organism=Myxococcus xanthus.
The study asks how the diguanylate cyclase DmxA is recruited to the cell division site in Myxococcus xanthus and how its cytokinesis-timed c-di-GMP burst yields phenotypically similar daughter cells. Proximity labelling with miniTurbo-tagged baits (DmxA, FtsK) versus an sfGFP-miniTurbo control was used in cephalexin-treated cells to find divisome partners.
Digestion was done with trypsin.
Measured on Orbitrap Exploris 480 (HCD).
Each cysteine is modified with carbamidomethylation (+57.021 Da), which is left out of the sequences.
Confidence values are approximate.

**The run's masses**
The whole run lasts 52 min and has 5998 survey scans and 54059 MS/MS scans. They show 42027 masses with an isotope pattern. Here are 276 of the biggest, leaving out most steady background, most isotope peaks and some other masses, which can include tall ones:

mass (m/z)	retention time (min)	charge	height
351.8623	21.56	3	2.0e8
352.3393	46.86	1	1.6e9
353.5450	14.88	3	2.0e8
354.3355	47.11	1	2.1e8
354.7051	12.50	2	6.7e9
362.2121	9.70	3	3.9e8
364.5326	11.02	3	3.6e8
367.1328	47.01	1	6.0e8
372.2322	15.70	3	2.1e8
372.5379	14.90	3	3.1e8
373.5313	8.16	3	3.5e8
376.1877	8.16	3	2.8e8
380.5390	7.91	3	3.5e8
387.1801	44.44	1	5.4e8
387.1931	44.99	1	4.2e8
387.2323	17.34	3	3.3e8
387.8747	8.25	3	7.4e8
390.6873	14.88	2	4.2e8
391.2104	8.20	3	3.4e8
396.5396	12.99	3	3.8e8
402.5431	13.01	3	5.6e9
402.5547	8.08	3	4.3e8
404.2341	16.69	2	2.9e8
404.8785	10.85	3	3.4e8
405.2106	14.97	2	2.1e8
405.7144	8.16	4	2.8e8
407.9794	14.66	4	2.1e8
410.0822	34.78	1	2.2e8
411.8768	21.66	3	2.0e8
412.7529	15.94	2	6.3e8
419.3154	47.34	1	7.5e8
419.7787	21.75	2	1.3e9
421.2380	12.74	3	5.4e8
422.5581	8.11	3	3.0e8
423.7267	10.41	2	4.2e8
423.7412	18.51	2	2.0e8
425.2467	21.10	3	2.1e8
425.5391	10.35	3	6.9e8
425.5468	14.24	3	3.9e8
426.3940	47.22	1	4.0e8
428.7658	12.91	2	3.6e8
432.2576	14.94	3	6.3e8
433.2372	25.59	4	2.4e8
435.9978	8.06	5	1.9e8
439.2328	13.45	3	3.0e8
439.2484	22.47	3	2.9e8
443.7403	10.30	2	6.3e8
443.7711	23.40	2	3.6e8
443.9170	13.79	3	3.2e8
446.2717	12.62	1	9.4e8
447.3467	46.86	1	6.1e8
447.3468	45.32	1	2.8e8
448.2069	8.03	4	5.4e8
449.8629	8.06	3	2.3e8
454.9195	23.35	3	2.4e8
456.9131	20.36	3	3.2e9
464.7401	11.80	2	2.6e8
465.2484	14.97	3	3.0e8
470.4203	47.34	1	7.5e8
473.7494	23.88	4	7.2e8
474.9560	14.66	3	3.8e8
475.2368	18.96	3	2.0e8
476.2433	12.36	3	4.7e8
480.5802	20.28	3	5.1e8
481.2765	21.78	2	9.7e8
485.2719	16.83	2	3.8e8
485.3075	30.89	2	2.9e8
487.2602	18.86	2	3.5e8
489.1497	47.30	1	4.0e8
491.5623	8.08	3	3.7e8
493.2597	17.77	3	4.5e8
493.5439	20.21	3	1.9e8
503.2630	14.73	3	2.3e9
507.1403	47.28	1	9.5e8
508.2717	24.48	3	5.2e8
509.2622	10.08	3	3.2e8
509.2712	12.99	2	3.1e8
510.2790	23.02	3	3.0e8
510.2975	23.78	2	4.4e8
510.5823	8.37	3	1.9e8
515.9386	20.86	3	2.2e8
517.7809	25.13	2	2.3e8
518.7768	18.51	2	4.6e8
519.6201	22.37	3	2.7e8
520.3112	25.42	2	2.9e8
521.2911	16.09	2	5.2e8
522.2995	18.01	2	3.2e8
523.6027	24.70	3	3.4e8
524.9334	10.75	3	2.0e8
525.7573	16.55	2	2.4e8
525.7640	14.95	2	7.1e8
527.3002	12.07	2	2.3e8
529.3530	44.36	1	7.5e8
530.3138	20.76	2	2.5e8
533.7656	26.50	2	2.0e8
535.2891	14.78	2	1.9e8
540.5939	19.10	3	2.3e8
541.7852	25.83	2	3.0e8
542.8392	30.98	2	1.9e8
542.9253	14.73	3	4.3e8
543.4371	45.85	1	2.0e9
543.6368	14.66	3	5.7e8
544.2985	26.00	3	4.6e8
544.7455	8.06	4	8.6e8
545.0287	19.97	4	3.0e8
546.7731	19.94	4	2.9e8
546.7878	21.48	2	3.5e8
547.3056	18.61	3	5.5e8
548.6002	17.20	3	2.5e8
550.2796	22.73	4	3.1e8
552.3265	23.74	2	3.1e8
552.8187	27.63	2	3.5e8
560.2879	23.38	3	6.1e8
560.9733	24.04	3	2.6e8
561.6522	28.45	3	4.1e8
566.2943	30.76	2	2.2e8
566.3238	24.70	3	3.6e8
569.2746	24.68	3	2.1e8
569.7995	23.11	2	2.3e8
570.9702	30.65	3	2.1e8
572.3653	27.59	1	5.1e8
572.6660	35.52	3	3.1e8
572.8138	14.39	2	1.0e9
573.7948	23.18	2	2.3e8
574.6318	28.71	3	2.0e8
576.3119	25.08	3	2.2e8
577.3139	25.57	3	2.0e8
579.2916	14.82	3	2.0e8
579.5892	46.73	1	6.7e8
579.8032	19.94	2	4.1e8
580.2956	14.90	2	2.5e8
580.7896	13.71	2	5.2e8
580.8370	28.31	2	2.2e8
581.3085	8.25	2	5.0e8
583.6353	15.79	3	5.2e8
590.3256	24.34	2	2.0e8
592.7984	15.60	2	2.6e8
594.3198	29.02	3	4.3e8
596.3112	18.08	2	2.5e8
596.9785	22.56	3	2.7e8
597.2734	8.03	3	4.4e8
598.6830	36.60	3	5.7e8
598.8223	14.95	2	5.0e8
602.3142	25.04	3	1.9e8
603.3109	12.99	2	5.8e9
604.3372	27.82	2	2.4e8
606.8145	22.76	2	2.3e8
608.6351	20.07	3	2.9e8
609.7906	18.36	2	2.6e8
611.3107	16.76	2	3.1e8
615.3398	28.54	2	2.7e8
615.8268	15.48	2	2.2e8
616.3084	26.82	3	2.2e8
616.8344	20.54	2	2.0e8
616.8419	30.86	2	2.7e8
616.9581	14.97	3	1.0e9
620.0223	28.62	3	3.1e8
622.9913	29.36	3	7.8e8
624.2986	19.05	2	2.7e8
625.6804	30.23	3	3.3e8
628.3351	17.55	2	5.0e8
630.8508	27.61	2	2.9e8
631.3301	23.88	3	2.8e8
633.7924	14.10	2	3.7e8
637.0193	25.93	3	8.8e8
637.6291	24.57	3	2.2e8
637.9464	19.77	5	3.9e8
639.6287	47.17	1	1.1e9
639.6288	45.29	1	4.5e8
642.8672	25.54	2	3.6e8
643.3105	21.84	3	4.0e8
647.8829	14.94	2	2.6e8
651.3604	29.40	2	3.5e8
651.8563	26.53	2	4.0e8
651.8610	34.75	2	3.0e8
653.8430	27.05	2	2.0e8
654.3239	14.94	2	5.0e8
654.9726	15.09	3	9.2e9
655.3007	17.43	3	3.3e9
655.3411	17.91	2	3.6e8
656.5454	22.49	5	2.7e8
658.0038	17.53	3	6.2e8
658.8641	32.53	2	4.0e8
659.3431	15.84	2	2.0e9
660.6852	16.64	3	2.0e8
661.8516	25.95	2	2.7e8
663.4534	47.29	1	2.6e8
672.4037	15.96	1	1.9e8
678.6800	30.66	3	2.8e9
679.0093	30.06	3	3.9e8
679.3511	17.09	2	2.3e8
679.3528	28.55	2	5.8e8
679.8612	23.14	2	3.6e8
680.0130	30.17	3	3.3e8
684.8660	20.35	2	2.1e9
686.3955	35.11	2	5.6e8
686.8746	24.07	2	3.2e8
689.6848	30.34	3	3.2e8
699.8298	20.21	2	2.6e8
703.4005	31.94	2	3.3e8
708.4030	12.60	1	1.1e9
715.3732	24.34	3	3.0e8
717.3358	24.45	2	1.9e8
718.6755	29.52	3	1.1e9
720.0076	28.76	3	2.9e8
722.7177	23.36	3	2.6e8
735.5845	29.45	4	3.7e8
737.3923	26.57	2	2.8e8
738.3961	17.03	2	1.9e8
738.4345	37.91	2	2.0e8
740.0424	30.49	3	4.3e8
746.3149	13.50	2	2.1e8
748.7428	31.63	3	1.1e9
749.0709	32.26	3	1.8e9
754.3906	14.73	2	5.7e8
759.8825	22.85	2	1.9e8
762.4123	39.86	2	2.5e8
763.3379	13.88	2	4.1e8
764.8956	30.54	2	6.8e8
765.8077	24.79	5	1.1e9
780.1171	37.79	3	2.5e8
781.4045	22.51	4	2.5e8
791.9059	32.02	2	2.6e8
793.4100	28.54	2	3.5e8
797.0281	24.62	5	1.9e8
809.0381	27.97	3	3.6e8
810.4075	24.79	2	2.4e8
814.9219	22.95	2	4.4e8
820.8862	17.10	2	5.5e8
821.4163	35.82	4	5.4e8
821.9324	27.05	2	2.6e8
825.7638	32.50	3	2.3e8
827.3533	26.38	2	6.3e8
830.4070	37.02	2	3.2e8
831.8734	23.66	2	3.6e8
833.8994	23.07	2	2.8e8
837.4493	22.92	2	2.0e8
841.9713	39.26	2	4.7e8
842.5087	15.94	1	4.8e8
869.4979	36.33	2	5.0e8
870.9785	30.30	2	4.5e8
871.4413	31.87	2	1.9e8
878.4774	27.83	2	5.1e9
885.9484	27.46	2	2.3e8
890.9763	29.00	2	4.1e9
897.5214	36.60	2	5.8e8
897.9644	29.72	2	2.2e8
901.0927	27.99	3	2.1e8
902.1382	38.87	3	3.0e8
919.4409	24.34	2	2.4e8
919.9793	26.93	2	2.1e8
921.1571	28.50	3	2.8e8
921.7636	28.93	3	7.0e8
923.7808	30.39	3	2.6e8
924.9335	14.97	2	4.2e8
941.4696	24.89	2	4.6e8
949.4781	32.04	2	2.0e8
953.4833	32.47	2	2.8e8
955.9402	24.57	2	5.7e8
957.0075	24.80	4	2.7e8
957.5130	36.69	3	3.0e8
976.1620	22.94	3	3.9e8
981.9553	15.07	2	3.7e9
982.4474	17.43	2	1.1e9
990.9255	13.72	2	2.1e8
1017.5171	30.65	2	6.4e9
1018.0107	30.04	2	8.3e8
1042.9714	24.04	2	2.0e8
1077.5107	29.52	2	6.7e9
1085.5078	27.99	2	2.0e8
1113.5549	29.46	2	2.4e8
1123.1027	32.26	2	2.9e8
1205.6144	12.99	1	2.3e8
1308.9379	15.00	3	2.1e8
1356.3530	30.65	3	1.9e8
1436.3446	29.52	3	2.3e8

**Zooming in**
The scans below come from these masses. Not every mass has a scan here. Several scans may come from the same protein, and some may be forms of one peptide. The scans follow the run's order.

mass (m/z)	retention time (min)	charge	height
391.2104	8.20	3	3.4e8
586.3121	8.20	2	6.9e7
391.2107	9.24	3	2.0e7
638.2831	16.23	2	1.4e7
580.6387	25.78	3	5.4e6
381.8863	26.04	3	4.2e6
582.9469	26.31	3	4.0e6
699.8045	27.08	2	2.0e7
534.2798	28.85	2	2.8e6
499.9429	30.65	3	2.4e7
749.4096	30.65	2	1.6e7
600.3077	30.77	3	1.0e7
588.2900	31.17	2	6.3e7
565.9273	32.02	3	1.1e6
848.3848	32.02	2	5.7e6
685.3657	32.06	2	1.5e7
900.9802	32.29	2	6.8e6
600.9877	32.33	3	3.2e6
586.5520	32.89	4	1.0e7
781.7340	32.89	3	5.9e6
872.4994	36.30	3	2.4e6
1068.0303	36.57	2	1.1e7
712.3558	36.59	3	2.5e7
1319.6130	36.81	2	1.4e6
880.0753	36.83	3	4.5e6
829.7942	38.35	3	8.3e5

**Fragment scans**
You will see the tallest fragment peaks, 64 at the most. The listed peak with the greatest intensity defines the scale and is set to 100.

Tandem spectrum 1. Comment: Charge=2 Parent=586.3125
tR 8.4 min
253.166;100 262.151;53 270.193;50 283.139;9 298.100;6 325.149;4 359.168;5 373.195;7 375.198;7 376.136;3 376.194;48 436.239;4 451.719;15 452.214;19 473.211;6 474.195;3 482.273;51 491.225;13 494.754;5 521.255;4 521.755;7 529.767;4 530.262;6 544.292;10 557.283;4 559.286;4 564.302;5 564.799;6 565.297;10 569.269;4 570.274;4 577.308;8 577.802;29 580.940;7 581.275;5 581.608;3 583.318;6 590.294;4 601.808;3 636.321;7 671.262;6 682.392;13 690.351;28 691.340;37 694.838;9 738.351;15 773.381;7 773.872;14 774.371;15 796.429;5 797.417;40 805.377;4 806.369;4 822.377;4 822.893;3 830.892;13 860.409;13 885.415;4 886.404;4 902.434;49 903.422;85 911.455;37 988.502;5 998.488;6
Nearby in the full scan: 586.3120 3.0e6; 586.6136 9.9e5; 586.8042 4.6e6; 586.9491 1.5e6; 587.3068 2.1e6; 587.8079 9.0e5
Candidates:
  LRPDTVNNSR [0.99]
Source protein: Signal recognition particle protein (ffh, Q1D2W0)
Peak labels:
| m/z | ion |
|---|---|
| 253.166 | b(2)-NH3 |
| 262.151 | y(2) |
| 270.193 | b(2) |
| 359.168 | y(3)-NH3 |
| 376.194 | y(3) |
| 451.719 | y(8)++ |
| 473.211 | y(4)-NH3 |
| 482.273 | b(4) |
| 521.255 | y(9)-NH3++ |
| 529.767 | y(9)++ |
| 577.308 | precursor-H2O++ |
| 577.802 | precursor-NH3++ |
| 583.318 | b(5) |
| 682.392 | b(6) |
| 690.351 | y(6) |
| 796.429 | b(7) |
| 805.377 | y(7) |
| 885.415 | y(8)-NH3 |
| 902.434 | y(8) |

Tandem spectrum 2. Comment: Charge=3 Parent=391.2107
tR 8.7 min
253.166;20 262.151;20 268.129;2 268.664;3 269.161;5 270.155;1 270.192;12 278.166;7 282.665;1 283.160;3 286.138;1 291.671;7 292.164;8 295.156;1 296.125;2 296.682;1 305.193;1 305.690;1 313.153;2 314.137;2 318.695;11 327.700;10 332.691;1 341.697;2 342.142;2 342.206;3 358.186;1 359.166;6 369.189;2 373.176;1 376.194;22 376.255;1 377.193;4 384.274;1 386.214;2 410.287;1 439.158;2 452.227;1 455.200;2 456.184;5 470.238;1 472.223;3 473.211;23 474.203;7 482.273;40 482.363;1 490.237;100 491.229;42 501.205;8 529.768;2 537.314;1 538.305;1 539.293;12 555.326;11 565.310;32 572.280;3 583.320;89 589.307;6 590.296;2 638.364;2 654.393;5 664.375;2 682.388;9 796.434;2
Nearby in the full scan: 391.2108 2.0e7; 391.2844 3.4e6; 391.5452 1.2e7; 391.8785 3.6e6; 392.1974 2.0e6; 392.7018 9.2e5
Same neutral mass as scan 1, in a different charge state and at about the same time. The peaks in common include scan 1's b(2), b(4), b(5), b(6), b(7), y(2), y(3) and y(9)++.
Candidates:
  LRPDTVNNSR [0.99]
Source protein: Signal recognition particle protein (ffh, Q1D2W0)
Peak labels:
| m/z | ion |
|---|---|
| 253.166 | b(2)-NH3 |
| 262.151 | y(2) |
| 270.192 | b(2) |
| 283.160 | b(5)-H2O++ |
| 292.164 | b(5)++ |
| 295.156 | y(5)++ |
| 296.125 | internal-PDT-H2O |
| 314.137 | internal-PDT |
| 332.691 | b(6)-H2O++ |
| 341.697 | b(6)++ |
| 358.186 | y(3)-H2O |
| 359.166 | y(3)-NH3 |
| 369.189 | internal-RPD |
| 376.194 | y(3) |
| 470.238 | internal-RPDT |
| 472.223 | y(4)-H2O |
| 473.211 | y(4)-NH3 |
| 482.273 | b(4) |
| 490.237 | y(4) |
| 529.768 | y(9)++ |
| 555.326 | a(5) |
| 565.310 | b(5)-H2O |
| 572.280 | y(5)-NH3 |
| 583.320 | b(5) |
| 589.307 | y(5) |
| 654.393 | a(6) |
| 664.375 | b(6)-H2O |
| 682.388 | b(6) |
| 796.434 | b(7) |

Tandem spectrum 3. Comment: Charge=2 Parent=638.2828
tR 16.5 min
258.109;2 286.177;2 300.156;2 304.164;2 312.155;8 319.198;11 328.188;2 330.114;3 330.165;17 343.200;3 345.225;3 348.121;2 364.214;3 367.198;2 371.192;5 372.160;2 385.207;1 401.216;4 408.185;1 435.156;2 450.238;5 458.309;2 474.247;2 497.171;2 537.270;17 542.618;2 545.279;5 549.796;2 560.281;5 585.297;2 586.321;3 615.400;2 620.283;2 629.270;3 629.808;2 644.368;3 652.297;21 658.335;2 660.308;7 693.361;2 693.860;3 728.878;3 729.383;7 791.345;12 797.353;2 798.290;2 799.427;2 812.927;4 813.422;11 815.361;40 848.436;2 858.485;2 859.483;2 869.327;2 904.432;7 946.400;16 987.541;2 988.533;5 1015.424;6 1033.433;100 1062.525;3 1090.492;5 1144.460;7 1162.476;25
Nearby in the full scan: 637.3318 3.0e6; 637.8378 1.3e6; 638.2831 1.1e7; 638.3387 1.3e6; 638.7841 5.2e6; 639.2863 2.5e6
Candidates:
  IESMYDSMTAK [0.99]
Source protein: Signal recognition particle protein (ffh, Q1D2W0)
Peak labels:
| m/z | ion |
|---|---|
| 312.155 | b(3)-H2O |
| 319.198 | y(3) |
| 330.114 | internal-ESM-H2O |
| 330.165 | b(3) |
| 348.121 | internal-ESM |
| 408.185 | y(7)++ |
| 435.156 | internal-DSMT |
| 450.238 | y(4) |
| 497.171 | internal-SMYD |
| 537.270 | y(5) |
| 652.297 | y(6) |
| 797.353 | y(7)-H2O |
| 815.361 | y(7) |
| 946.400 | y(8) |
| 1015.424 | y(9)-H2O |
| 1033.433 | y(9) |
| 1144.460 | y(10)-H2O |
| 1162.476 | y(10) |

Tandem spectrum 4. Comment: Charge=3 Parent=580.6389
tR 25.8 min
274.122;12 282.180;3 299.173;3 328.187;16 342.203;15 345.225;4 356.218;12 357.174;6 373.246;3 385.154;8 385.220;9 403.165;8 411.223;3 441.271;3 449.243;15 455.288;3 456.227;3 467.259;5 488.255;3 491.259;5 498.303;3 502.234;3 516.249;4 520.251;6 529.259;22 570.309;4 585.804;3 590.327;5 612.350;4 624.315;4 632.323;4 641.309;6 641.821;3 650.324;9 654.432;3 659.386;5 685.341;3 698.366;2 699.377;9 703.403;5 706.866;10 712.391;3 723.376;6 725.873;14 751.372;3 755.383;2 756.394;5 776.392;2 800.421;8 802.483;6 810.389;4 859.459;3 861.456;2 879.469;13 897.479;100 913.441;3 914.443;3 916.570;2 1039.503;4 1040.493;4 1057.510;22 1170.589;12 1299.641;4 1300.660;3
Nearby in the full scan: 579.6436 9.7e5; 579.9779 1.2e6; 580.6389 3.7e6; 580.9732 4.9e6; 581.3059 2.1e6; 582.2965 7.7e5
Candidates:
  DIVLELCPTSNLHTK [0.50]
  DLVLELCPTSNLHTK [0.50]
I/L variants: identical fragment masses.
Source protein: adenosine deaminase (BHS09_14630, A0A4Y6AH62)
Peak labels (top candidate):
| m/z | ion |
|---|---|
| 274.122 | internal-LC |
| 328.187 | b(3) |
| 342.203 | internal-VLE |
| 356.218 | internal-LEL |
| 385.154 | internal-ELC-H2O |
| 385.220 | y(3) |
| 403.165 | internal-ELC |
| 441.271 | b(4) |
| 449.243 | y(8)++ |
| 455.288 | internal-IVLE |
| 498.303 | y(4) |
| 516.249 | internal-LELC |
| 520.251 | y(9)-H2O++ |
| 529.259 | y(9)++ |
| 570.309 | b(5) |
| 585.804 | y(10)++ |
| 612.350 | y(5) |
| 641.309 | y(11)-H2O++ |
| 650.324 | y(11)++ |
| 699.377 | y(6) |
| 706.866 | y(12)++ |
| 756.394 | y(13)++ |
| 800.421 | y(7) |
| 879.469 | y(8)-H2O |
| 897.479 | y(8) |
| 1039.503 | y(9)-H2O |
| 1040.493 | y(9)-NH3 |
| 1057.510 | y(9) |
| 1170.589 | y(10) |
| 1299.641 | y(11) |

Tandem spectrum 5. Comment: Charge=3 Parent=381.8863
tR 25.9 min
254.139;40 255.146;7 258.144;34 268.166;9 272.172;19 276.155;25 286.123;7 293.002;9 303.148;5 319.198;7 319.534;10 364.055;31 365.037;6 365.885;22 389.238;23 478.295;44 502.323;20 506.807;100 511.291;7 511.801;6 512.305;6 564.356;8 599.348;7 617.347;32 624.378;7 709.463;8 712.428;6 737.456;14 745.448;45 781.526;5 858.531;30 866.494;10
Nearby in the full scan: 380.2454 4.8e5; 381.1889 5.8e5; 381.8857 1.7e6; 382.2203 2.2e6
Candidates:
  MGPLKDLLEK [0.99]
Source protein: Signal recognition particle protein (ffh, Q1D2W0)
Peak labels:
| m/z | ion |
|---|---|
| 255.146 | b(5)-H2O++ |
| 258.144 | y(2)-H2O |
| 268.166 | internal-GPL |
| 276.155 | y(2) |
| 286.123 | b(3) |
| 319.198 | y(8)+++ |
| 389.238 | y(3) |
| 478.295 | y(8)++ |
| 502.323 | y(4) |
| 506.807 | y(9)++ |
| 599.348 | y(5)-H2O |
| 617.347 | y(5) |
| 745.448 | y(6) |
| 858.531 | y(7) |

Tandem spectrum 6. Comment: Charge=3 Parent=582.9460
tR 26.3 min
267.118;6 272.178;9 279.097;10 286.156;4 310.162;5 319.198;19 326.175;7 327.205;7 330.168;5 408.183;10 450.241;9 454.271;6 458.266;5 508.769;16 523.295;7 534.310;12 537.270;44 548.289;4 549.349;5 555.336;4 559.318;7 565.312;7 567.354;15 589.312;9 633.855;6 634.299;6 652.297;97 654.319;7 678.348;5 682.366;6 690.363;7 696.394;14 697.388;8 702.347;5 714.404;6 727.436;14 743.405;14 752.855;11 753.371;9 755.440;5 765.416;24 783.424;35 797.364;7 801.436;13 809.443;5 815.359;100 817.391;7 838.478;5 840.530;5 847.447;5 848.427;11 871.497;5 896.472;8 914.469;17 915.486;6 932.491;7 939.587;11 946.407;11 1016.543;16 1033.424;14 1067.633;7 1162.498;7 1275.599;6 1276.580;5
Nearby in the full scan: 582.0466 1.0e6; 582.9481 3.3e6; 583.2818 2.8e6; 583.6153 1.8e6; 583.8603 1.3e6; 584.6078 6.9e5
Relative to scan 3, this peptide measures about 471.27 Da heavier. Recurring here: that scan's y(3), y(4), y(5), y(6), y(7), y(7)++, y(8) and y(9). Moved by the same mass: that scan's b(3) to 801.436 (b(7) here).
Candidates:
  ELTKIESMYDSMTAK [0.99]
Source protein: Signal recognition particle protein (ffh, Q1D2W0)
Peak labels:
| m/z | ion |
|---|---|
| 279.097 | internal-YD |
| 319.198 | y(3) |
| 326.175 | b(3)-H2O |
| 330.168 | internal-IES |
| 408.183 | y(7)++ |
| 450.241 | y(4) |
| 454.271 | b(4)-H2O |
| 537.270 | y(5) |
| 567.354 | b(5)-H2O |
| 652.297 | y(6) |
| 696.394 | b(6)-H2O |
| 697.388 | b(6)-NH3 |
| 714.404 | b(6) |
| 752.855 | y(13)++ |
| 783.424 | b(7)-H2O |
| 801.436 | b(7) |
| 815.359 | y(7) |
| 914.469 | b(8)-H2O |
| 946.407 | y(8) |
| 1033.424 | y(9) |

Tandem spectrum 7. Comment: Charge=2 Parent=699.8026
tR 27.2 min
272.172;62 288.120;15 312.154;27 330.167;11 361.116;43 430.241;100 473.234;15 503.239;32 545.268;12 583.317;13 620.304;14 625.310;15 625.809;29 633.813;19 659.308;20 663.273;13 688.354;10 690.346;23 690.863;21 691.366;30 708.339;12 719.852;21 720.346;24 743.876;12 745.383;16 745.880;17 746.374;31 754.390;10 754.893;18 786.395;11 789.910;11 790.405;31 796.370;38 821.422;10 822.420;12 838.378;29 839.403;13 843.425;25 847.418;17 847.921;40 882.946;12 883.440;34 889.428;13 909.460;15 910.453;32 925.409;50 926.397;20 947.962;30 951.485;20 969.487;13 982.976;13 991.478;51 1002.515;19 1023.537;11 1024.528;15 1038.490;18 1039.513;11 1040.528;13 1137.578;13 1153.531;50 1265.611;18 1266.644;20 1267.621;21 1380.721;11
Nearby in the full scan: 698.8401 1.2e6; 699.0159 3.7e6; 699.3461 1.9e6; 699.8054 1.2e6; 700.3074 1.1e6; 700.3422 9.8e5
Candidates:
  NMDLSSMFGGDPK [0.99]
Source protein: Signal recognition particle protein (ffh, Q1D2W0)
Peak labels:
| m/z | ion |
|---|---|
| 361.116 | b(3) |
| 473.234 | y(5) |
| 620.304 | y(6) |
| 838.378 | y(8) |
| 925.409 | y(9) |
| 1038.490 | y(10) |
| 1153.531 | y(11) |
Further peaks fit a co-eluting peptide: LSEADAQIENLLHNDPASR/3 at m/z 698.35, with b(3) 330.167, y(4) 430.241, y(5) 545.268, y(6) 659.308, y(7) 796.370

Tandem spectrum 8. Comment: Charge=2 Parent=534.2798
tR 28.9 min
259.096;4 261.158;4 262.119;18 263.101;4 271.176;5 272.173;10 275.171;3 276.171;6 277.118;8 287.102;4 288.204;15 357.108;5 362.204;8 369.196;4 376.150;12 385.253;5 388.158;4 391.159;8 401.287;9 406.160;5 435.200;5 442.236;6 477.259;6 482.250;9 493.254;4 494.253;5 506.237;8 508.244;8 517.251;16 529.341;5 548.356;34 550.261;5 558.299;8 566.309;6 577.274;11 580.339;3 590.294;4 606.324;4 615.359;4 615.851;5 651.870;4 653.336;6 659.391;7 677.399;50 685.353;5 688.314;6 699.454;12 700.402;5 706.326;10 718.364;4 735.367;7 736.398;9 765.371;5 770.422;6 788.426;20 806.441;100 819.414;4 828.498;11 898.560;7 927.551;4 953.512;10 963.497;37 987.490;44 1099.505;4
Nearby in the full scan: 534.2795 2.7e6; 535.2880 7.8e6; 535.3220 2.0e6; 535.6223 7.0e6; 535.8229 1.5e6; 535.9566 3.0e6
Candidates:
  NFEEFILR [0.99]
Source protein: Amine oxidase domain-containing protein (MXAN_1943, Q1DAZ2)
Peak labels:
| m/z | ion |
|---|---|
| 261.158 | internal-FI |
| 262.119 | b(2) |
| 271.176 | y(2)-NH3 |
| 277.118 | internal-FE |
| 288.204 | y(2) |
| 391.159 | b(3) |
| 401.287 | y(3) |
| 406.160 | internal-FEE |
| 477.259 | y(7)++ |
| 548.356 | y(4) |
| 659.391 | y(5)-H2O |
| 677.399 | y(5) |
| 788.426 | y(6)-H2O |
| 806.441 | y(6) |
| 953.512 | y(7) |

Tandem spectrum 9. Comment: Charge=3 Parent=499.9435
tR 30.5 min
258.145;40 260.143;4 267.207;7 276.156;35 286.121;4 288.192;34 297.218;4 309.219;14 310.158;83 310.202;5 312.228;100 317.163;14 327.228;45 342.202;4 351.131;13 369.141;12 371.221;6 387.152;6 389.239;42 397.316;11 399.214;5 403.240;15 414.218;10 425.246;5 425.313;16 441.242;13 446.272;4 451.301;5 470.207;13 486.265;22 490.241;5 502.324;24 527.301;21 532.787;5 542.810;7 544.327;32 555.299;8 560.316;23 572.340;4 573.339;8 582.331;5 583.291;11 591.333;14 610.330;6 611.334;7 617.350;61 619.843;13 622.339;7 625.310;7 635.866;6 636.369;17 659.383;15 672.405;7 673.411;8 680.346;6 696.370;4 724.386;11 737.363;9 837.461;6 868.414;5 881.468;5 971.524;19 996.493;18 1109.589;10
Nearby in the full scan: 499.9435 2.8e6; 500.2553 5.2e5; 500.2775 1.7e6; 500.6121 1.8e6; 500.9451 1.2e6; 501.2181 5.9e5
Relative to scan 5, this peptide measures about 354.17 Da heavier. Recurring here: that scan's y(2), y(3), y(4) and y(5).
Candidates:
  KMGPLK(bio)DLLEK [0.90]
Source protein: Signal recognition particle protein (ffh, Q1D2W0)
Peak labels:
| m/z | ion |
|---|---|
| 258.145 | y(2)-H2O |
| 260.143 | b(2) |
| 276.156 | y(2) |
| 286.121 | internal-MGP |
| 317.163 | b(3) |
| 342.202 | internal-DLL |
| 389.239 | y(3) |
| 414.218 | b(4) |
| 441.242 | b(6)++ |
| 486.265 | y(6)++ |
| 490.241 | b(7)-NH3++ |
| 502.324 | y(4) |
| 527.301 | b(5) |
| 542.810 | y(7)++ |
| 555.299 | b(8)++ |
| 582.331 | y(8)-H2O++ |
| 583.291 | internal-LK(bio)D |
| 591.333 | y(8)++ |
| 611.334 | y(9)-NH3++ |
| 617.350 | y(5) |
| 619.843 | y(9)++ |
| 622.339 | internal-GPLK(bio) |
| 680.346 | internal-PLK(bio)D |
| 696.370 | internal-LK(bio)DL |
| 881.468 | b(6) |
| 971.524 | y(6) |
| 996.493 | b(7) |
| 1109.589 | b(8) |

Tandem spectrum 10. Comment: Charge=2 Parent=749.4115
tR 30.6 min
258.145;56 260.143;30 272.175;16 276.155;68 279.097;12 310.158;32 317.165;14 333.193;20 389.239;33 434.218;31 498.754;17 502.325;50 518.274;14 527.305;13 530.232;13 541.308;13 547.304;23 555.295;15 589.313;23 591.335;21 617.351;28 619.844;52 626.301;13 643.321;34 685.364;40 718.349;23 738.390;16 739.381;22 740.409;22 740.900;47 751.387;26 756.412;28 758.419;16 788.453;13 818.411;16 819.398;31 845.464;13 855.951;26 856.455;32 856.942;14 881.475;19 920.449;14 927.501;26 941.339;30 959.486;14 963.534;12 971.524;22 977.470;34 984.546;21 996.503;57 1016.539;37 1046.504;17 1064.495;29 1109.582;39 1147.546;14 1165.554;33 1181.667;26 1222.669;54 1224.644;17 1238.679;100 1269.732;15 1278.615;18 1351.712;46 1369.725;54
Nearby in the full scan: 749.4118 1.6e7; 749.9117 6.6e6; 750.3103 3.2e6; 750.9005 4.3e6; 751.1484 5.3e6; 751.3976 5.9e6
Same neutral mass as scan 9, in a different charge state and at about the same time. The peaks in common include scan 9's b(8)++, y(2), y(3), y(4), y(5), y(6), y(8)++ and y(9)++.
Candidates:
  KMGPLK(bio)DLLEK [0.90]
Source protein: Signal recognition particle protein (ffh, Q1D2W0)
Peak labels:
| m/z | ion |
|---|---|
| 258.145 | y(2)-H2O |
| 260.143 | b(2) |
| 276.155 | y(2) |
| 317.165 | b(3) |
| 389.239 | y(3) |
| 498.754 | b(7)++ |
| 502.325 | y(4) |
| 527.305 | b(5) |
| 555.295 | b(8)++ |
| 591.335 | y(8)++ |
| 617.351 | y(5) |
| 619.844 | y(9)++ |
| 685.364 | y(10)++ |
| 740.409 | precursor-H2O++ |
| 740.900 | precursor-NH3++ |
| 881.475 | b(6) |
| 971.524 | y(6) |
| 996.503 | b(7) |
| 1109.582 | b(8) |
| 1181.667 | y(8) |
| 1222.669 | b(9) |
| 1238.679 | y(9) |
| 1351.712 | b(10) |
| 1369.725 | y(10) |

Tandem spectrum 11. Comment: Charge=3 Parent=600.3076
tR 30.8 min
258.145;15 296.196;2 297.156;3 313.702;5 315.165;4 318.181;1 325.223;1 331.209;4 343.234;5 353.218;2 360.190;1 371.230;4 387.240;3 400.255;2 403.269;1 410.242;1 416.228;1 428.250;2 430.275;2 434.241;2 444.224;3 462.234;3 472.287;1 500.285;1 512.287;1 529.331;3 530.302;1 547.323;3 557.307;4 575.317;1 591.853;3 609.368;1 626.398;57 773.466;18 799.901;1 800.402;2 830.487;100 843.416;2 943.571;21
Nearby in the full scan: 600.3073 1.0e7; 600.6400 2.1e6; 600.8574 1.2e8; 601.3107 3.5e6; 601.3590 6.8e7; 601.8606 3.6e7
Candidates:
  LSGQFTMKDFVEQIR [0.45]
Source protein: Signal recognition particle protein (ffh, Q1D2W0), if the peptide is right
Peak labels:
| m/z | ion |
|---|---|
| 258.145 | b(3) |
| 799.901 | y(13)++ |
| 800.402 | y(13)++ isotope |
| 843.416 | y(14)++ |

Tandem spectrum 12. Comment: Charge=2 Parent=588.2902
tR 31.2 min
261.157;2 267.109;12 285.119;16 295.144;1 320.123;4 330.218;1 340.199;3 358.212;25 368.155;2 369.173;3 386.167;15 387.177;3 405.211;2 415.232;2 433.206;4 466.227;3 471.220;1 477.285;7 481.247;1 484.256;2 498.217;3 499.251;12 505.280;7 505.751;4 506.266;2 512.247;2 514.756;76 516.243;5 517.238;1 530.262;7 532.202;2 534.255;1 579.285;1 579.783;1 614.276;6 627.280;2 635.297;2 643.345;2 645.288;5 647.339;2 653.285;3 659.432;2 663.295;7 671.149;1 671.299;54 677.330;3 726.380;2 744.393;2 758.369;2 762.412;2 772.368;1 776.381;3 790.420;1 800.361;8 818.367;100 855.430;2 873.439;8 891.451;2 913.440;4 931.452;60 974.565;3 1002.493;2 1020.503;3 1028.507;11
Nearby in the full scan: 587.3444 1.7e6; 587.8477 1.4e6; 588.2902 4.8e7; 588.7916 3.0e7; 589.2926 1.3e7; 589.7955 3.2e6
Candidates:
  FPLFGDLTEH [0.99]
Source protein: Signal recognition particle protein (ffh, Q1D2W0)
Peak labels:
| m/z | ion |
|---|---|
| 267.109 | y(2)-H2O |
| 285.119 | y(2) |
| 320.123 | internal-FGD |
| 330.218 | a(3) |
| 340.199 | b(3)-H2O |
| 358.212 | b(3) |
| 368.155 | y(3)-H2O |
| 386.167 | y(3) |
| 415.232 | internal-PLFG |
| 433.206 | internal-LFGD |
| 466.227 | y(8)++ |
| 477.285 | a(4) |
| 499.251 | y(4) |
| 505.280 | b(4) |
| 505.751 | y(9)-H2O++ |
| 514.756 | y(9)++ |
| 530.262 | internal-PLFGD |
| 579.285 | precursor-H2O++ |
| 579.783 | precursor-H2O++ isotope |
| 614.276 | y(5) |
| 643.345 | internal-PLFGDL |
| 653.285 | y(6)-H2O |
| 671.299 | y(6) |
| 677.330 | b(6) |
| 790.420 | b(7) |
| 800.361 | y(7)-H2O |
| 818.367 | y(7) |
| 913.440 | y(8)-H2O |
| 931.452 | y(8) |
| 1002.493 | b(9)-H2O |
| 1020.503 | b(9) |
| 1028.507 | y(9) |

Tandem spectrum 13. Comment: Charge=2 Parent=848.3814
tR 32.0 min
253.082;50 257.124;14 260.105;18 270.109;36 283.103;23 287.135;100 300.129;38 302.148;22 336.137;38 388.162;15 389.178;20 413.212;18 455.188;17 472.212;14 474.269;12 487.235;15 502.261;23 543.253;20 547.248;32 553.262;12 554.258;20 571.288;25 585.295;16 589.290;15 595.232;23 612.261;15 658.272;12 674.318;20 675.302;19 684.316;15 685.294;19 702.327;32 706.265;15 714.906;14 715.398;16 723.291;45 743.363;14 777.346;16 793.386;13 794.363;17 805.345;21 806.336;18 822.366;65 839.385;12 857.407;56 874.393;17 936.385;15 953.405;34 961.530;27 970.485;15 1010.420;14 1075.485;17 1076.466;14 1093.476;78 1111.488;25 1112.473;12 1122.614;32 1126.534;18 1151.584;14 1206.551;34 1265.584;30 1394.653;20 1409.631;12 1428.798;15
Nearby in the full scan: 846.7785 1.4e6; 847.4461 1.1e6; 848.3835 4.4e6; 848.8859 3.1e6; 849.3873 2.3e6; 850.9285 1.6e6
Candidates:
  FGMMQQVMGTIGQNPG [0.98]
Source protein: Signal recognition particle protein (ffh, Q1D2W0)
Peak labels:
| m/z | ion |
|---|---|
| 257.124 | internal-QQ |
| 260.105 | internal-MQ |
| 270.109 | y(3)-NH3 |
| 287.135 | y(3) |
| 300.129 | internal-GQN |
| 336.137 | b(3) |
| 388.162 | internal-MQQ |
| 413.212 | internal-IGQN |
| 455.188 | y(5)-NH3 |
| 472.212 | y(5) |
| 585.295 | y(6) |
| 595.232 | b(5) |
| 706.265 | b(6)-NH3 |
| 723.291 | b(6) |
| 743.363 | y(8) |
| 794.363 | a(7) |
| 822.366 | b(7) |
| 839.385 | precursor-H2O++ |
| 874.393 | y(9) |
| 953.405 | b(8) |
| 1010.420 | b(9) |
| 1206.551 | b(11)-H2O |
| 1409.631 | b(13) |

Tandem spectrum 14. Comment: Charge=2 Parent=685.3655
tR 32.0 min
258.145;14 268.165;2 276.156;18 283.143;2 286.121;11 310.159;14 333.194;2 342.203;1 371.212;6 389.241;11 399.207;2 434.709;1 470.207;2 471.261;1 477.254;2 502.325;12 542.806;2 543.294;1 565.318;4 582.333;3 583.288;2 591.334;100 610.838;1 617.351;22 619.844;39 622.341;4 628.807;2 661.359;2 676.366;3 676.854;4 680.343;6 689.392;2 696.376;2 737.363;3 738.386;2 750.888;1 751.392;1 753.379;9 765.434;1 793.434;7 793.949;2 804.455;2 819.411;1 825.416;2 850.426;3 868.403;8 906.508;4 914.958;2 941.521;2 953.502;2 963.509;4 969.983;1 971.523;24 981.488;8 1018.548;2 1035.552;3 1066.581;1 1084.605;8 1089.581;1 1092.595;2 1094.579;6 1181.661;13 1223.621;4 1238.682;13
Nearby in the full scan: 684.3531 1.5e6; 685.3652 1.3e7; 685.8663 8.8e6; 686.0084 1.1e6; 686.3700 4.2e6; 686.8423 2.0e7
Against scan 10, this peptide measures about 128.09 Da lighter. The peaks in common include scan 10's y(3), y(4), y(5), y(6), y(8), y(8)++, y(9) and y(9)++. Shifted by that mass, divided by the ion's charge: scan 10's b(5) to 399.207 (b(4) here), b(6) to 753.379 (b(5) here), b(7) to 868.403 (b(6) here), b(7)++ to 434.709 (b(6)++ here), b(8) to 981.488 (b(7) here).
Candidates:
  MGPLK(bio)DLLEK [0.90]
Source protein: Signal recognition particle protein (ffh, Q1D2W0)
Peak labels:
| m/z | ion |
|---|---|
| 258.145 | y(2)-H2O |
| 268.165 | internal-GPL |
| 276.156 | y(2) |
| 286.121 | b(3) |
| 342.203 | internal-DLL |
| 371.212 | a(4) |
| 389.241 | y(3) |
| 399.207 | b(4) |
| 434.709 | b(6)++ |
| 470.207 | internal-K(bio)D |
| 477.254 | y(6)-H2O++ |
| 502.325 | y(4) |
| 542.806 | y(7)++ |
| 565.318 | internal-PLK(bio) |
| 582.333 | y(8)-H2O++ |
| 583.288 | internal-LK(bio)D |
| 591.334 | y(8)++ |
| 610.838 | y(9)-H2O++ |
| 617.351 | y(5) |
| 619.844 | y(9)++ |
| 622.341 | internal-GPLK(bio) |
| 676.366 | precursor-H2O++ |
| 676.854 | precursor-NH3++ |
| 680.343 | internal-PLK(bio)D |
| 696.376 | internal-LK(bio)DL |
| 753.379 | b(5) |
| 793.434 | internal-PLK(bio)DL |
| 868.403 | b(6) |
| 906.508 | internal-PLK(bio)DLL |
| 953.502 | y(6)-H2O |
| 971.523 | y(6) |
| 981.488 | b(7) |
| 1066.581 | a(8) |
| 1084.605 | y(7) |
| 1094.579 | b(8) |
| 1181.661 | y(8) |
| 1223.621 | b(9) |
| 1238.682 | y(9) |

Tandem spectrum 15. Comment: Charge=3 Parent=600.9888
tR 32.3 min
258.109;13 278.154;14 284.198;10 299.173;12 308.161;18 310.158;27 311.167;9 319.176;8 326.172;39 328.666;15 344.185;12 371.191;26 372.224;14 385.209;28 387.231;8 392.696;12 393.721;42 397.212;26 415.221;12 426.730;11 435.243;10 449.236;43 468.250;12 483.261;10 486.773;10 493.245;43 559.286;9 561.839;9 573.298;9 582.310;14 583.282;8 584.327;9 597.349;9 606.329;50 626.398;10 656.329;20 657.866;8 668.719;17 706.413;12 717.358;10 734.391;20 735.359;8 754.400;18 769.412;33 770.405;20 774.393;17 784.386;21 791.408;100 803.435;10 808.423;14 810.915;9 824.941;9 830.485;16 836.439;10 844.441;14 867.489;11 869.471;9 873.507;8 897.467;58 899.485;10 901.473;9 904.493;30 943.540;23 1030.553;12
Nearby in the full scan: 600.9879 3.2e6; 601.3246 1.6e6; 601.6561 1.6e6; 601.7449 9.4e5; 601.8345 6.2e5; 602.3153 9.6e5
Candidates:
  IPGFK(bio)QLGQLSQMK [0.90]
Source protein: Signal recognition particle protein (ffh, Q1D2W0)
Peak labels:
| m/z | ion |
|---|---|
| 278.154 | y(2) |
| 299.173 | internal-QLG |
| 385.209 | b(5)++ |
| 449.236 | b(6)++ |
| 493.245 | y(4) |
| 606.329 | y(5) |
| 656.329 | internal-PGFK(bio) |
| 717.358 | y(6)-NH3 |
| 734.391 | y(6) |
| 769.412 | b(5) |
| 774.393 | y(7)-NH3 |
| 784.386 | internal-PGFK(bio)Q |
| 791.408 | y(7) |
| 844.441 | y(13)++ |
| 869.471 | a(6) |
| 897.467 | b(6) |
| 904.493 | y(8) |

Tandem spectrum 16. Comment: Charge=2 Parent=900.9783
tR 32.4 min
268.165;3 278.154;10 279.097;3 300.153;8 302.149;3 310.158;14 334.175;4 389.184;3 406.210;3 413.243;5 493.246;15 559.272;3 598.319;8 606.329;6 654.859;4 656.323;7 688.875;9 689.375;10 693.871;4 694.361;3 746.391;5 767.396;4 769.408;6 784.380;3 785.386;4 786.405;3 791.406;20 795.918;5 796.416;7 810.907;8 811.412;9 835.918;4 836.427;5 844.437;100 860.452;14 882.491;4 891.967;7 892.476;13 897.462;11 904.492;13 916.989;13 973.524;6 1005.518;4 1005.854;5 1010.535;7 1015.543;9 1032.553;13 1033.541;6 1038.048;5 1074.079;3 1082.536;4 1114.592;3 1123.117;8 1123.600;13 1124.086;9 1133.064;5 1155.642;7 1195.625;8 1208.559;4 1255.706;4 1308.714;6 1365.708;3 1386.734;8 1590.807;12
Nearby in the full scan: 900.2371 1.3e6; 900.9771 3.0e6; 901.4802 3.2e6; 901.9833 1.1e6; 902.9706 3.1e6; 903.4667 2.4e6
Same neutral mass as scan 15, in a different charge state and at about the same time. The peaks in common include that scan's b(5), b(6), y(2), y(4), y(5), y(7), y(8) and y(13)++.
Candidates:
  IPGFK(bio)QLGQLSQMK [0.90]
Source protein: Signal recognition particle protein (ffh, Q1D2W0)
Peak labels:
| m/z | ion |
|---|---|
| 268.165 | b(3) |
| 278.154 | y(2) |
| 302.149 | internal-PGF |
| 389.184 | y(3)-NH3 |
| 406.210 | y(3) |
| 493.246 | y(4) |
| 559.272 | internal-GFK(bio) |
| 598.319 | b(9)++ |
| 606.329 | y(5) |
| 654.859 | b(10)++ |
| 656.323 | internal-PGFK(bio) |
| 689.375 | b(11)-H2O++ |
| 693.871 | y(10)++ |
| 767.396 | y(11)++ |
| 769.408 | b(5) |
| 784.380 | internal-PGFK(bio)Q |
| 791.406 | y(7) |
| 795.918 | y(12)++ |
| 796.416 | y(12)++ isotope |
| 835.918 | y(13)-NH3++ |
| 836.427 | y(13)-NH3++ isotope |
| 844.437 | y(13)++ |
| 891.967 | precursor-H2O++ |
| 892.476 | precursor-NH3++ |
| 897.462 | b(6) |
| 904.492 | y(8) |
| 1010.535 | b(7) |
| 1015.543 | y(9)-NH3 |
| 1032.553 | y(9) |
| 1195.625 | b(9) |
| 1308.714 | b(10) |
| 1386.734 | y(10) |
| 1590.807 | y(12) |

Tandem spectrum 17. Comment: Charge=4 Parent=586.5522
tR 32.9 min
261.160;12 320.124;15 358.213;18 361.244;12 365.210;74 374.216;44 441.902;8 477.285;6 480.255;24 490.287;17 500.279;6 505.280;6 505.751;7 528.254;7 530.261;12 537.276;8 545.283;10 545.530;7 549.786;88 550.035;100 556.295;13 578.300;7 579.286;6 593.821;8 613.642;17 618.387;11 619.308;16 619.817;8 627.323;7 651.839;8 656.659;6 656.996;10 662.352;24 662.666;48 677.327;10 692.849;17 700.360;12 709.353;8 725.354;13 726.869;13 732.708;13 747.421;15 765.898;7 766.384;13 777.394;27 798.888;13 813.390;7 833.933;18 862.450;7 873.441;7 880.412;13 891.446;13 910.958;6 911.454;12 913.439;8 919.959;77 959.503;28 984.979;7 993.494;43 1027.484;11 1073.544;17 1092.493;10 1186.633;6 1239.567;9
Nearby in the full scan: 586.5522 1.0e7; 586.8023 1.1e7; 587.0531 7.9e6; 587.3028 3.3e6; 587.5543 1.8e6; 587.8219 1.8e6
Against scan 12, this peptide measures about 1167.61 Da heavier. The peaks in common include that scan's b(3), b(4) and b(6).
Candidates:
  FPLFGDLTEHLNPDEKELTK [0.99]
Source protein: Signal recognition particle protein (ffh, Q1D2W0)
Peak labels:
| m/z | ion |
|---|---|
| 261.160 | internal-LF |
| 320.124 | internal-FGD |
| 358.213 | b(3) |
| 361.244 | y(3) |
| 365.210 | y(6)-H2O++ |
| 374.216 | y(6)++ |
| 441.902 | y(11)+++ |
| 477.285 | a(4) |
| 480.255 | y(8)++ |
| 490.287 | y(4) |
| 505.280 | b(4) |
| 530.261 | internal-PLFGD |
| 537.276 | y(9)++ |
| 549.786 | y(19)++++ |
| 550.035 | y(19)++++ isotope |
| 556.295 | y(14)+++ |
| 579.286 | b(10)++ |
| 593.821 | y(10)++ |
| 613.642 | y(16)+++ |
| 618.387 | y(5) |
| 662.352 | y(11)++ |
| 662.666 | y(17)+++ |
| 677.327 | b(6) |
| 692.849 | b(12)++ |
| 700.360 | y(18)+++ |
| 726.869 | y(12)++ |
| 732.708 | y(19)+++ |
| 747.421 | y(6) |
| 777.394 | y(13)++ |
| 798.888 | b(14)++ |
| 833.933 | y(14)++ |
| 862.450 | y(7) |
| 873.441 | b(8)-H2O |
| 910.958 | y(16)-H2O++ |
| 911.454 | y(16)-NH3++ |
| 919.959 | y(16)++ |
| 959.503 | y(8) |
| 984.979 | y(17)-NH3++ |
| 993.494 | y(17)++ |
| 1073.544 | y(9) |
| 1186.633 | y(10) |

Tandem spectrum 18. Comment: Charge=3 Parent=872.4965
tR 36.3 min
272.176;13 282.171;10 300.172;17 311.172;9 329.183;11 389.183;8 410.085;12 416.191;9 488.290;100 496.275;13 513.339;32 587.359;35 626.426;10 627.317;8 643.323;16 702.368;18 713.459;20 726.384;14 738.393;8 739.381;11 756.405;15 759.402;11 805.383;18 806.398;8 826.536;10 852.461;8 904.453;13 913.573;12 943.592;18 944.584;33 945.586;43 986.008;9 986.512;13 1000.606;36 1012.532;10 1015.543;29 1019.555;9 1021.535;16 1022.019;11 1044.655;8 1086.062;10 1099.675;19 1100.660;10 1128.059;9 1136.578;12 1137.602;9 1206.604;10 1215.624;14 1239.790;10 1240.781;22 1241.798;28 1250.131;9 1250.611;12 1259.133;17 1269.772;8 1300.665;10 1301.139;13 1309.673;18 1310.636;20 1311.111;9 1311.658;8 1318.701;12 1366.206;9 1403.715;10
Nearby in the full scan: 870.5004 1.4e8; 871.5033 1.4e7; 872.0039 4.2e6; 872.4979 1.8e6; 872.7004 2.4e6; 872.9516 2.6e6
Candidates:
  KVTLSDGSVQPYAGLVSSISLPGLVK [0.90]
Source protein: Amine oxidase domain-containing protein (MXAN_1943, Q1DAZ2)
Peak labels:
| m/z | ion |
|---|---|
| 389.183 | internal-QPY |
| 513.339 | y(5) |
| 626.426 | y(6) |
| 702.368 | b(14)++ |
| 713.459 | y(7) |
| 826.536 | y(8) |
| 913.573 | y(9) |
| 986.512 | b(20)-H2O++ |
| 1000.606 | y(10) |
| 1015.543 | b(10) |
| 1099.675 | y(11) |
| 1269.772 | y(13) |
| 1403.715 | b(14) |

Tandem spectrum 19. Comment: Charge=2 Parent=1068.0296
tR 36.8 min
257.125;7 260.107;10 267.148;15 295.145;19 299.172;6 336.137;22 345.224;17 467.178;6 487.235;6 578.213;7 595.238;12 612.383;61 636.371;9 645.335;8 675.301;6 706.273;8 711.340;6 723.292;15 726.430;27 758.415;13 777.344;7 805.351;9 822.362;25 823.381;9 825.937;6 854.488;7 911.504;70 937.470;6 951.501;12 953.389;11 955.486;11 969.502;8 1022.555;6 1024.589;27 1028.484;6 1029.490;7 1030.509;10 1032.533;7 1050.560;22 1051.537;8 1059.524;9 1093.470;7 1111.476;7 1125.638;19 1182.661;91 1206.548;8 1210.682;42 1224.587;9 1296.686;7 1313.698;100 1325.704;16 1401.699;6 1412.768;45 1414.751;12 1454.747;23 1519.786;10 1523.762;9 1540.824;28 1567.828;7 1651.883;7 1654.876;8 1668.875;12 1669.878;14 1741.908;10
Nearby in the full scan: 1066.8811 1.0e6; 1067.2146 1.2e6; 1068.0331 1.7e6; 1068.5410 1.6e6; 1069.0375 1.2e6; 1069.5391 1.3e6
Against scan 13, this peptide measures about 439.30 Da heavier. Recurring here: scan 13's b(3), b(5), b(6) and b(7). Shifted by that mass: that scan's y(3) to 726.430 (y(7) here), y(5) to 911.504 (y(9) here), y(6) to 1024.589 (y(10) here), y(8) to 1182.661 (y(12) here), y(9) to 1313.698 (y(13) here).
Candidates:
  FGMMQQVMGTIGQNPGLLGR [0.99]
Source protein: Signal recognition particle protein (ffh, Q1D2W0)
Peak labels:
| m/z | ion |
|---|---|
| 257.125 | internal-QQ |
| 260.107 | internal-MQ |
| 299.172 | internal-IGQ |
| 336.137 | b(3) |
| 345.224 | y(3) |
| 467.178 | b(4) |
| 487.235 | internal-MQQV |
| 578.213 | b(5)-NH3 |
| 595.238 | b(5) |
| 612.383 | y(6) |
| 706.273 | b(6)-NH3 |
| 723.292 | b(6) |
| 726.430 | y(7) |
| 822.362 | b(7) |
| 825.937 | y(16)-H2O++ |
| 854.488 | y(8) |
| 911.504 | y(9) |
| 1024.589 | y(10) |
| 1059.524 | precursor-NH3++ |
| 1093.470 | b(10)-H2O |
| 1111.476 | b(10) |
| 1125.638 | y(11) |
| 1182.661 | y(12) |
| 1206.548 | b(11)-H2O |
| 1313.698 | y(13) |
| 1412.768 | y(14) |
| 1540.824 | y(15) |
| 1668.875 | y(16) |
| 1669.878 | y(16) isotope |

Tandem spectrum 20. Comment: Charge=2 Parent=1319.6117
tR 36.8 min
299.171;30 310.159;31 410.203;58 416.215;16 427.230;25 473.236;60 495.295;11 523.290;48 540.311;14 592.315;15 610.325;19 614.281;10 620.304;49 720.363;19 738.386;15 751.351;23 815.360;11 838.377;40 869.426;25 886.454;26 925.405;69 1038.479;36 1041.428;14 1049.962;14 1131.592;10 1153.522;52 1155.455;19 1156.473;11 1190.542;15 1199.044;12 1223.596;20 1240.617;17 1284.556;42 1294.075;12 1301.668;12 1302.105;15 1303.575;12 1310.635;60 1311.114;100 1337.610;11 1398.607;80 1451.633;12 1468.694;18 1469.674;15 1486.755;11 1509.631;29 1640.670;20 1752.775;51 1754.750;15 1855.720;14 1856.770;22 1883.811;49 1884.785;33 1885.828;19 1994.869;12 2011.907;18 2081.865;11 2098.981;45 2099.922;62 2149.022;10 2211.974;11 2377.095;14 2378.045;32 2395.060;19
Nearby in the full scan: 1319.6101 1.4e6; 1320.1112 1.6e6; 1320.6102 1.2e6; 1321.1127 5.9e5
Against scan 7, this peptide measures about 1239.62 Da heavier. Recurring here: that scan's y(5), y(6), y(8), y(9), y(10) and y(11).
Candidates:
  QLGQLSQMK(bio)NMDLSSMFGGDPK [0.90]
Source protein: Signal recognition particle protein (ffh, Q1D2W0)
Peak labels:
| m/z | ion |
|---|---|
| 299.171 | b(3) |
| 410.203 | b(4)-NH3 |
| 416.215 | y(4) |
| 427.230 | b(4) |
| 473.236 | y(5) |
| 523.290 | b(5)-NH3 |
| 540.311 | b(5) |
| 610.325 | b(6)-NH3 |
| 614.281 | internal-QMK(bio) |
| 620.304 | y(6) |
| 738.386 | b(7)-NH3 |
| 751.351 | y(7) |
| 838.377 | y(8) |
| 869.426 | b(8)-NH3 |
| 886.454 | b(8) |
| 925.405 | y(9) |
| 1038.479 | y(10) |
| 1041.428 | y(17)-NH3++ |
| 1049.962 | y(17)++ |
| 1153.522 | y(11) |
| 1190.542 | y(20)-NH3++ |
| 1199.044 | y(20)++ |
| 1223.596 | b(9)-NH3 |
| 1240.617 | b(9) |
| 1284.556 | y(12) |
| 1311.114 | precursor-NH3++ |
| 1398.607 | y(13) |
| 1468.694 | b(11)-NH3 |
| 1752.775 | y(14) |
| 1883.811 | y(15) |
| 1994.869 | y(16)-NH3 |
| 2011.907 | y(16) |
| 2081.865 | y(17)-NH3 |
| 2211.974 | y(18) |
| 2378.045 | b(20)-NH3 |
| 2395.060 | b(20) |

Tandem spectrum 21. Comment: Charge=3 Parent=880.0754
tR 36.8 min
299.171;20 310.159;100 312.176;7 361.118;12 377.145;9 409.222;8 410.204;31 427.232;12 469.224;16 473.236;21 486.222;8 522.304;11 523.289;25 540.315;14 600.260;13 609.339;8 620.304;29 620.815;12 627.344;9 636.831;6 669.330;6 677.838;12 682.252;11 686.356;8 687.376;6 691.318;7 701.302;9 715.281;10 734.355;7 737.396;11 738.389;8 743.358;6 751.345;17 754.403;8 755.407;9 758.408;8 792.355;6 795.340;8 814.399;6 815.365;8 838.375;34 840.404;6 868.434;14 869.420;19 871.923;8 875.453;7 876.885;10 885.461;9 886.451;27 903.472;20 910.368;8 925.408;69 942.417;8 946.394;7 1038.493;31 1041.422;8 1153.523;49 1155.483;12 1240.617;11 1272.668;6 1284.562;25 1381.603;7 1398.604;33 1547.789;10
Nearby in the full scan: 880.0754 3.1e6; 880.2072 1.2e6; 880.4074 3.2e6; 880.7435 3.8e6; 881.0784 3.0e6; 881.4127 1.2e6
The same neutral mass as scan 20, at another charge and at about the same time. Recurring here: that scan's y(6), y(7), y(8), y(9), y(10), y(11), y(12) and y(13).
Candidates:
  QLGQLSQMK(bio)NMDLSSMFGGDPK [0.90]
Source protein: Signal recognition particle protein (ffh, Q1D2W0)
Peak labels:
| m/z | ion |
|---|---|
| 299.171 | b(3) |
| 361.118 | internal-NMD |
| 377.145 | internal-FGGD |
| 409.222 | b(4)-H2O |
| 410.204 | b(4)-NH3 |
| 427.232 | b(4) |
| 469.224 | internal-K(bio)N |
| 473.236 | y(5) |
| 486.222 | internal-MK(bio) |
| 522.304 | b(5)-H2O |
| 523.289 | b(5)-NH3 |
| 540.315 | b(5) |
| 600.260 | internal-MK(bio)N |
| 609.339 | b(6)-H2O |
| 620.304 | y(6) |
| 620.815 | b(9)++ |
| 627.344 | b(6) |
| 669.330 | b(10)-NH3++ |
| 677.838 | b(10)++ |
| 734.355 | b(11)-H2O++ |
| 737.396 | b(7)-H2O |
| 738.389 | b(7)-NH3 |
| 743.358 | b(11)++ |
| 751.345 | y(7) |
| 755.407 | b(7) |
| 792.355 | b(12)-NH3++ |
| 838.375 | y(8) |
| 868.434 | b(8)-H2O |
| 869.420 | b(8)-NH3 |
| 876.885 | y(14)++ |
| 886.451 | b(8) |
| 925.408 | y(9) |
| 942.417 | y(15)++ |
| 1038.493 | y(10) |
| 1153.523 | y(11) |
| 1240.617 | b(9) |
| 1284.562 | y(12) |
| 1398.604 | y(13) |

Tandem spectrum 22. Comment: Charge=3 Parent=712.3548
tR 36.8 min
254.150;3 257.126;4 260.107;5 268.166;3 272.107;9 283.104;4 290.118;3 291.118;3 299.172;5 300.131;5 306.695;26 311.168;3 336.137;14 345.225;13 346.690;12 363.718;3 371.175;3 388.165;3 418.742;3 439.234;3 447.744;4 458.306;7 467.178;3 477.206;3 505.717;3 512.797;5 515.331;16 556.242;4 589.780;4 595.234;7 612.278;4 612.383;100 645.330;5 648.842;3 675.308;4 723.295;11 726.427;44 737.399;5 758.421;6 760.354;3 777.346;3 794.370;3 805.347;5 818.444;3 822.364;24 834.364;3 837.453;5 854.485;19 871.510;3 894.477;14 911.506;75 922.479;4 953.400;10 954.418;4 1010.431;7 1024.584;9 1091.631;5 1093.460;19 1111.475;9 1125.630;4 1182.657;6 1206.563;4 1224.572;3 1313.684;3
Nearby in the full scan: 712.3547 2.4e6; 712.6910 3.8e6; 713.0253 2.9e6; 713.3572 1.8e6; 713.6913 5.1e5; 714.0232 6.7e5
Same neutral mass as scan 19, at another charge and at about the same time. Shared peaks include that scan's y(3), y(6), y(7), y(8), y(9), y(10), y(11) and y(12).
Candidates:
  FGMMQQVMGTIGQNPGLLGR [0.99]
Source protein: Signal recognition particle protein (ffh, Q1D2W0)
Peak labels:
| m/z | ion |
|---|---|
| 257.126 | internal-QQ |
| 260.107 | internal-MQ |
| 268.166 | internal-PGL |
| 272.107 | internal-MGT-H2O |
| 290.118 | internal-MGT |
| 299.172 | internal-IGQ |
| 300.131 | internal-GQN |
| 306.695 | y(6)++ |
| 336.137 | b(3) |
| 345.225 | y(3) |
| 363.718 | y(7)++ |
| 388.165 | internal-MQQ |
| 447.744 | y(9)-NH3++ |
| 458.306 | y(4) |
| 467.178 | b(4) |
| 512.797 | y(10)++ |
| 515.331 | y(5) |
| 595.234 | b(5) |
| 612.383 | y(6) |
| 648.842 | y(13)-NH3++ |
| 723.295 | b(6) |
| 726.427 | y(7) |
| 794.370 | a(7) |
| 822.364 | b(7) |
| 837.453 | y(8)-NH3 |
| 854.485 | y(8) |
| 894.477 | y(9)-NH3 |
| 911.506 | y(9) |
| 953.400 | b(8) |
| 1010.431 | b(9) |
| 1024.584 | y(10) |
| 1093.460 | b(10)-H2O |
| 1111.475 | b(10) |
| 1125.630 | y(11) |
| 1182.657 | y(12) |

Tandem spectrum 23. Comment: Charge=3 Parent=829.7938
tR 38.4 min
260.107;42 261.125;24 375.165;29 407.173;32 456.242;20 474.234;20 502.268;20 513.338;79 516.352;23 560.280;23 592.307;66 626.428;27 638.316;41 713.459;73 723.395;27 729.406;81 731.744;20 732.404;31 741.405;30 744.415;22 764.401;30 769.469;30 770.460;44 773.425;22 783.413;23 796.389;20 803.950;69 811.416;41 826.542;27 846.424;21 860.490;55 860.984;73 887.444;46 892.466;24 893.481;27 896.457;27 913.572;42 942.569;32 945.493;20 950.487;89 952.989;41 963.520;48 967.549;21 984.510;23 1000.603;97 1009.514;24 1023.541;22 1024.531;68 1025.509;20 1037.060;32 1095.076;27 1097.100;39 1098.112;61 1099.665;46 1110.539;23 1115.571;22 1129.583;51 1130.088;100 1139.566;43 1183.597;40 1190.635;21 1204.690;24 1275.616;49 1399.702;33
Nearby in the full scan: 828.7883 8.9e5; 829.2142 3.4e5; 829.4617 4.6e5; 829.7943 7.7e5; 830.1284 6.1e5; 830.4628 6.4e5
Against scan 18, this peptide measures about 128.11 Da lighter. Shared peaks include scan 18's y(5), y(6), y(7), y(8), y(9), y(10) and y(11). Moved by the same mass: that scan's b(10) to 887.444 (b(9) here), b(14) to 1275.616 (b(13) here).
Candidates:
  VTLSDGSVQPYAGLVSSISLPGLVK [0.90]
Source protein: Amine oxidase domain-containing protein (MXAN_1943, Q1DAZ2)
Peak labels:
| m/z | ion |
|---|---|
| 502.268 | internal-PYAGL |
| 513.338 | y(5) |
| 626.428 | y(6) |
| 713.459 | y(7) |
| 826.542 | y(8) |
| 887.444 | b(9) |
| 913.572 | y(9) |
| 984.510 | b(10) |
| 1000.603 | y(10) |
| 1099.665 | y(11) |
| 1275.616 | b(13) |

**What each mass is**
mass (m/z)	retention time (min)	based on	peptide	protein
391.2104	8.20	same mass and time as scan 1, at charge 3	LRPDTVNNSR	ffh
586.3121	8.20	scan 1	LRPDTVNNSR	ffh
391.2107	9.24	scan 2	LRPDTVNNSR	ffh
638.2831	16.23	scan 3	IESMYDSMTAK	ffh
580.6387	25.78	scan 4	DIVLELCPTSNLHTK (I or L uncertain)	adenosine deaminase (A0A4Y6AH62)
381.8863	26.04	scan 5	MGPLKDLLEK	ffh
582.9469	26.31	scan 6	ELTKIESMYDSMTAK	ffh
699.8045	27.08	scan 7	NMDLSSMFGGDPK	ffh
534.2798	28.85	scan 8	NFEEFILR	Amine oxidase domain-containing protein (Q1DAZ2)
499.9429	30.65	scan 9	KMGPLK(bio)DLLEK	ffh
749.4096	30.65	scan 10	KMGPLK(bio)DLLEK	ffh
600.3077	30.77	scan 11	LSGQFTMKDFVEQIR (only a guess)	ffh, if the peptide is right
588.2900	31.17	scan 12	FPLFGDLTEH	ffh
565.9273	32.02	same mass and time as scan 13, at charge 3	FGMMQQVMGTIGQNPG	ffh
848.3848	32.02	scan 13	FGMMQQVMGTIGQNPG	ffh
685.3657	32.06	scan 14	MGPLK(bio)DLLEK	ffh
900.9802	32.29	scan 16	IPGFK(bio)QLGQLSQMK	ffh
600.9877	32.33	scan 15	IPGFK(bio)QLGQLSQMK	ffh
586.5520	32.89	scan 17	FPLFGDLTEHLNPDEKELTK	ffh
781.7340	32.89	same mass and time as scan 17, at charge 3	FPLFGDLTEHLNPDEKELTK	ffh
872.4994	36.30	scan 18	KVTLSDGSVQPYAGLVSSISLPGLVK	Amine oxidase domain-containing protein (Q1DAZ2)
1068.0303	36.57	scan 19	FGMMQQVMGTIGQNPGLLGR	ffh
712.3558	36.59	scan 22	FGMMQQVMGTIGQNPGLLGR	ffh
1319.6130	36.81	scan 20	QLGQLSQMK(bio)NMDLSSMFGGDPK	ffh
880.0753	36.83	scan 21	QLGQLSQMK(bio)NMDLSSMFGGDPK	ffh
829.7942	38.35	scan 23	VTLSDGSVQPYAGLVSSISLPGLVK	Amine oxidase domain-containing protein (Q1DAZ2)

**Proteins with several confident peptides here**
- Scans 1, 2, 3, 5, 6, 7, 9, 10, 12, 13, 14, 15, 16, 17, 19, 20, 21 and 22: 12 peptides of Signal recognition particle protein (ffh, Q1D2W0). These scans cover residues 351-392, 395-404 and 426-472 of its 548 residues. Scan 11 may belong here too.
- Scans 8, 18 and 23: 3 peptides of Amine oxidase domain-containing protein (MXAN_1943, Q1DAZ2). These scans cover residues 132-139 and 239-264 of its 437 residues.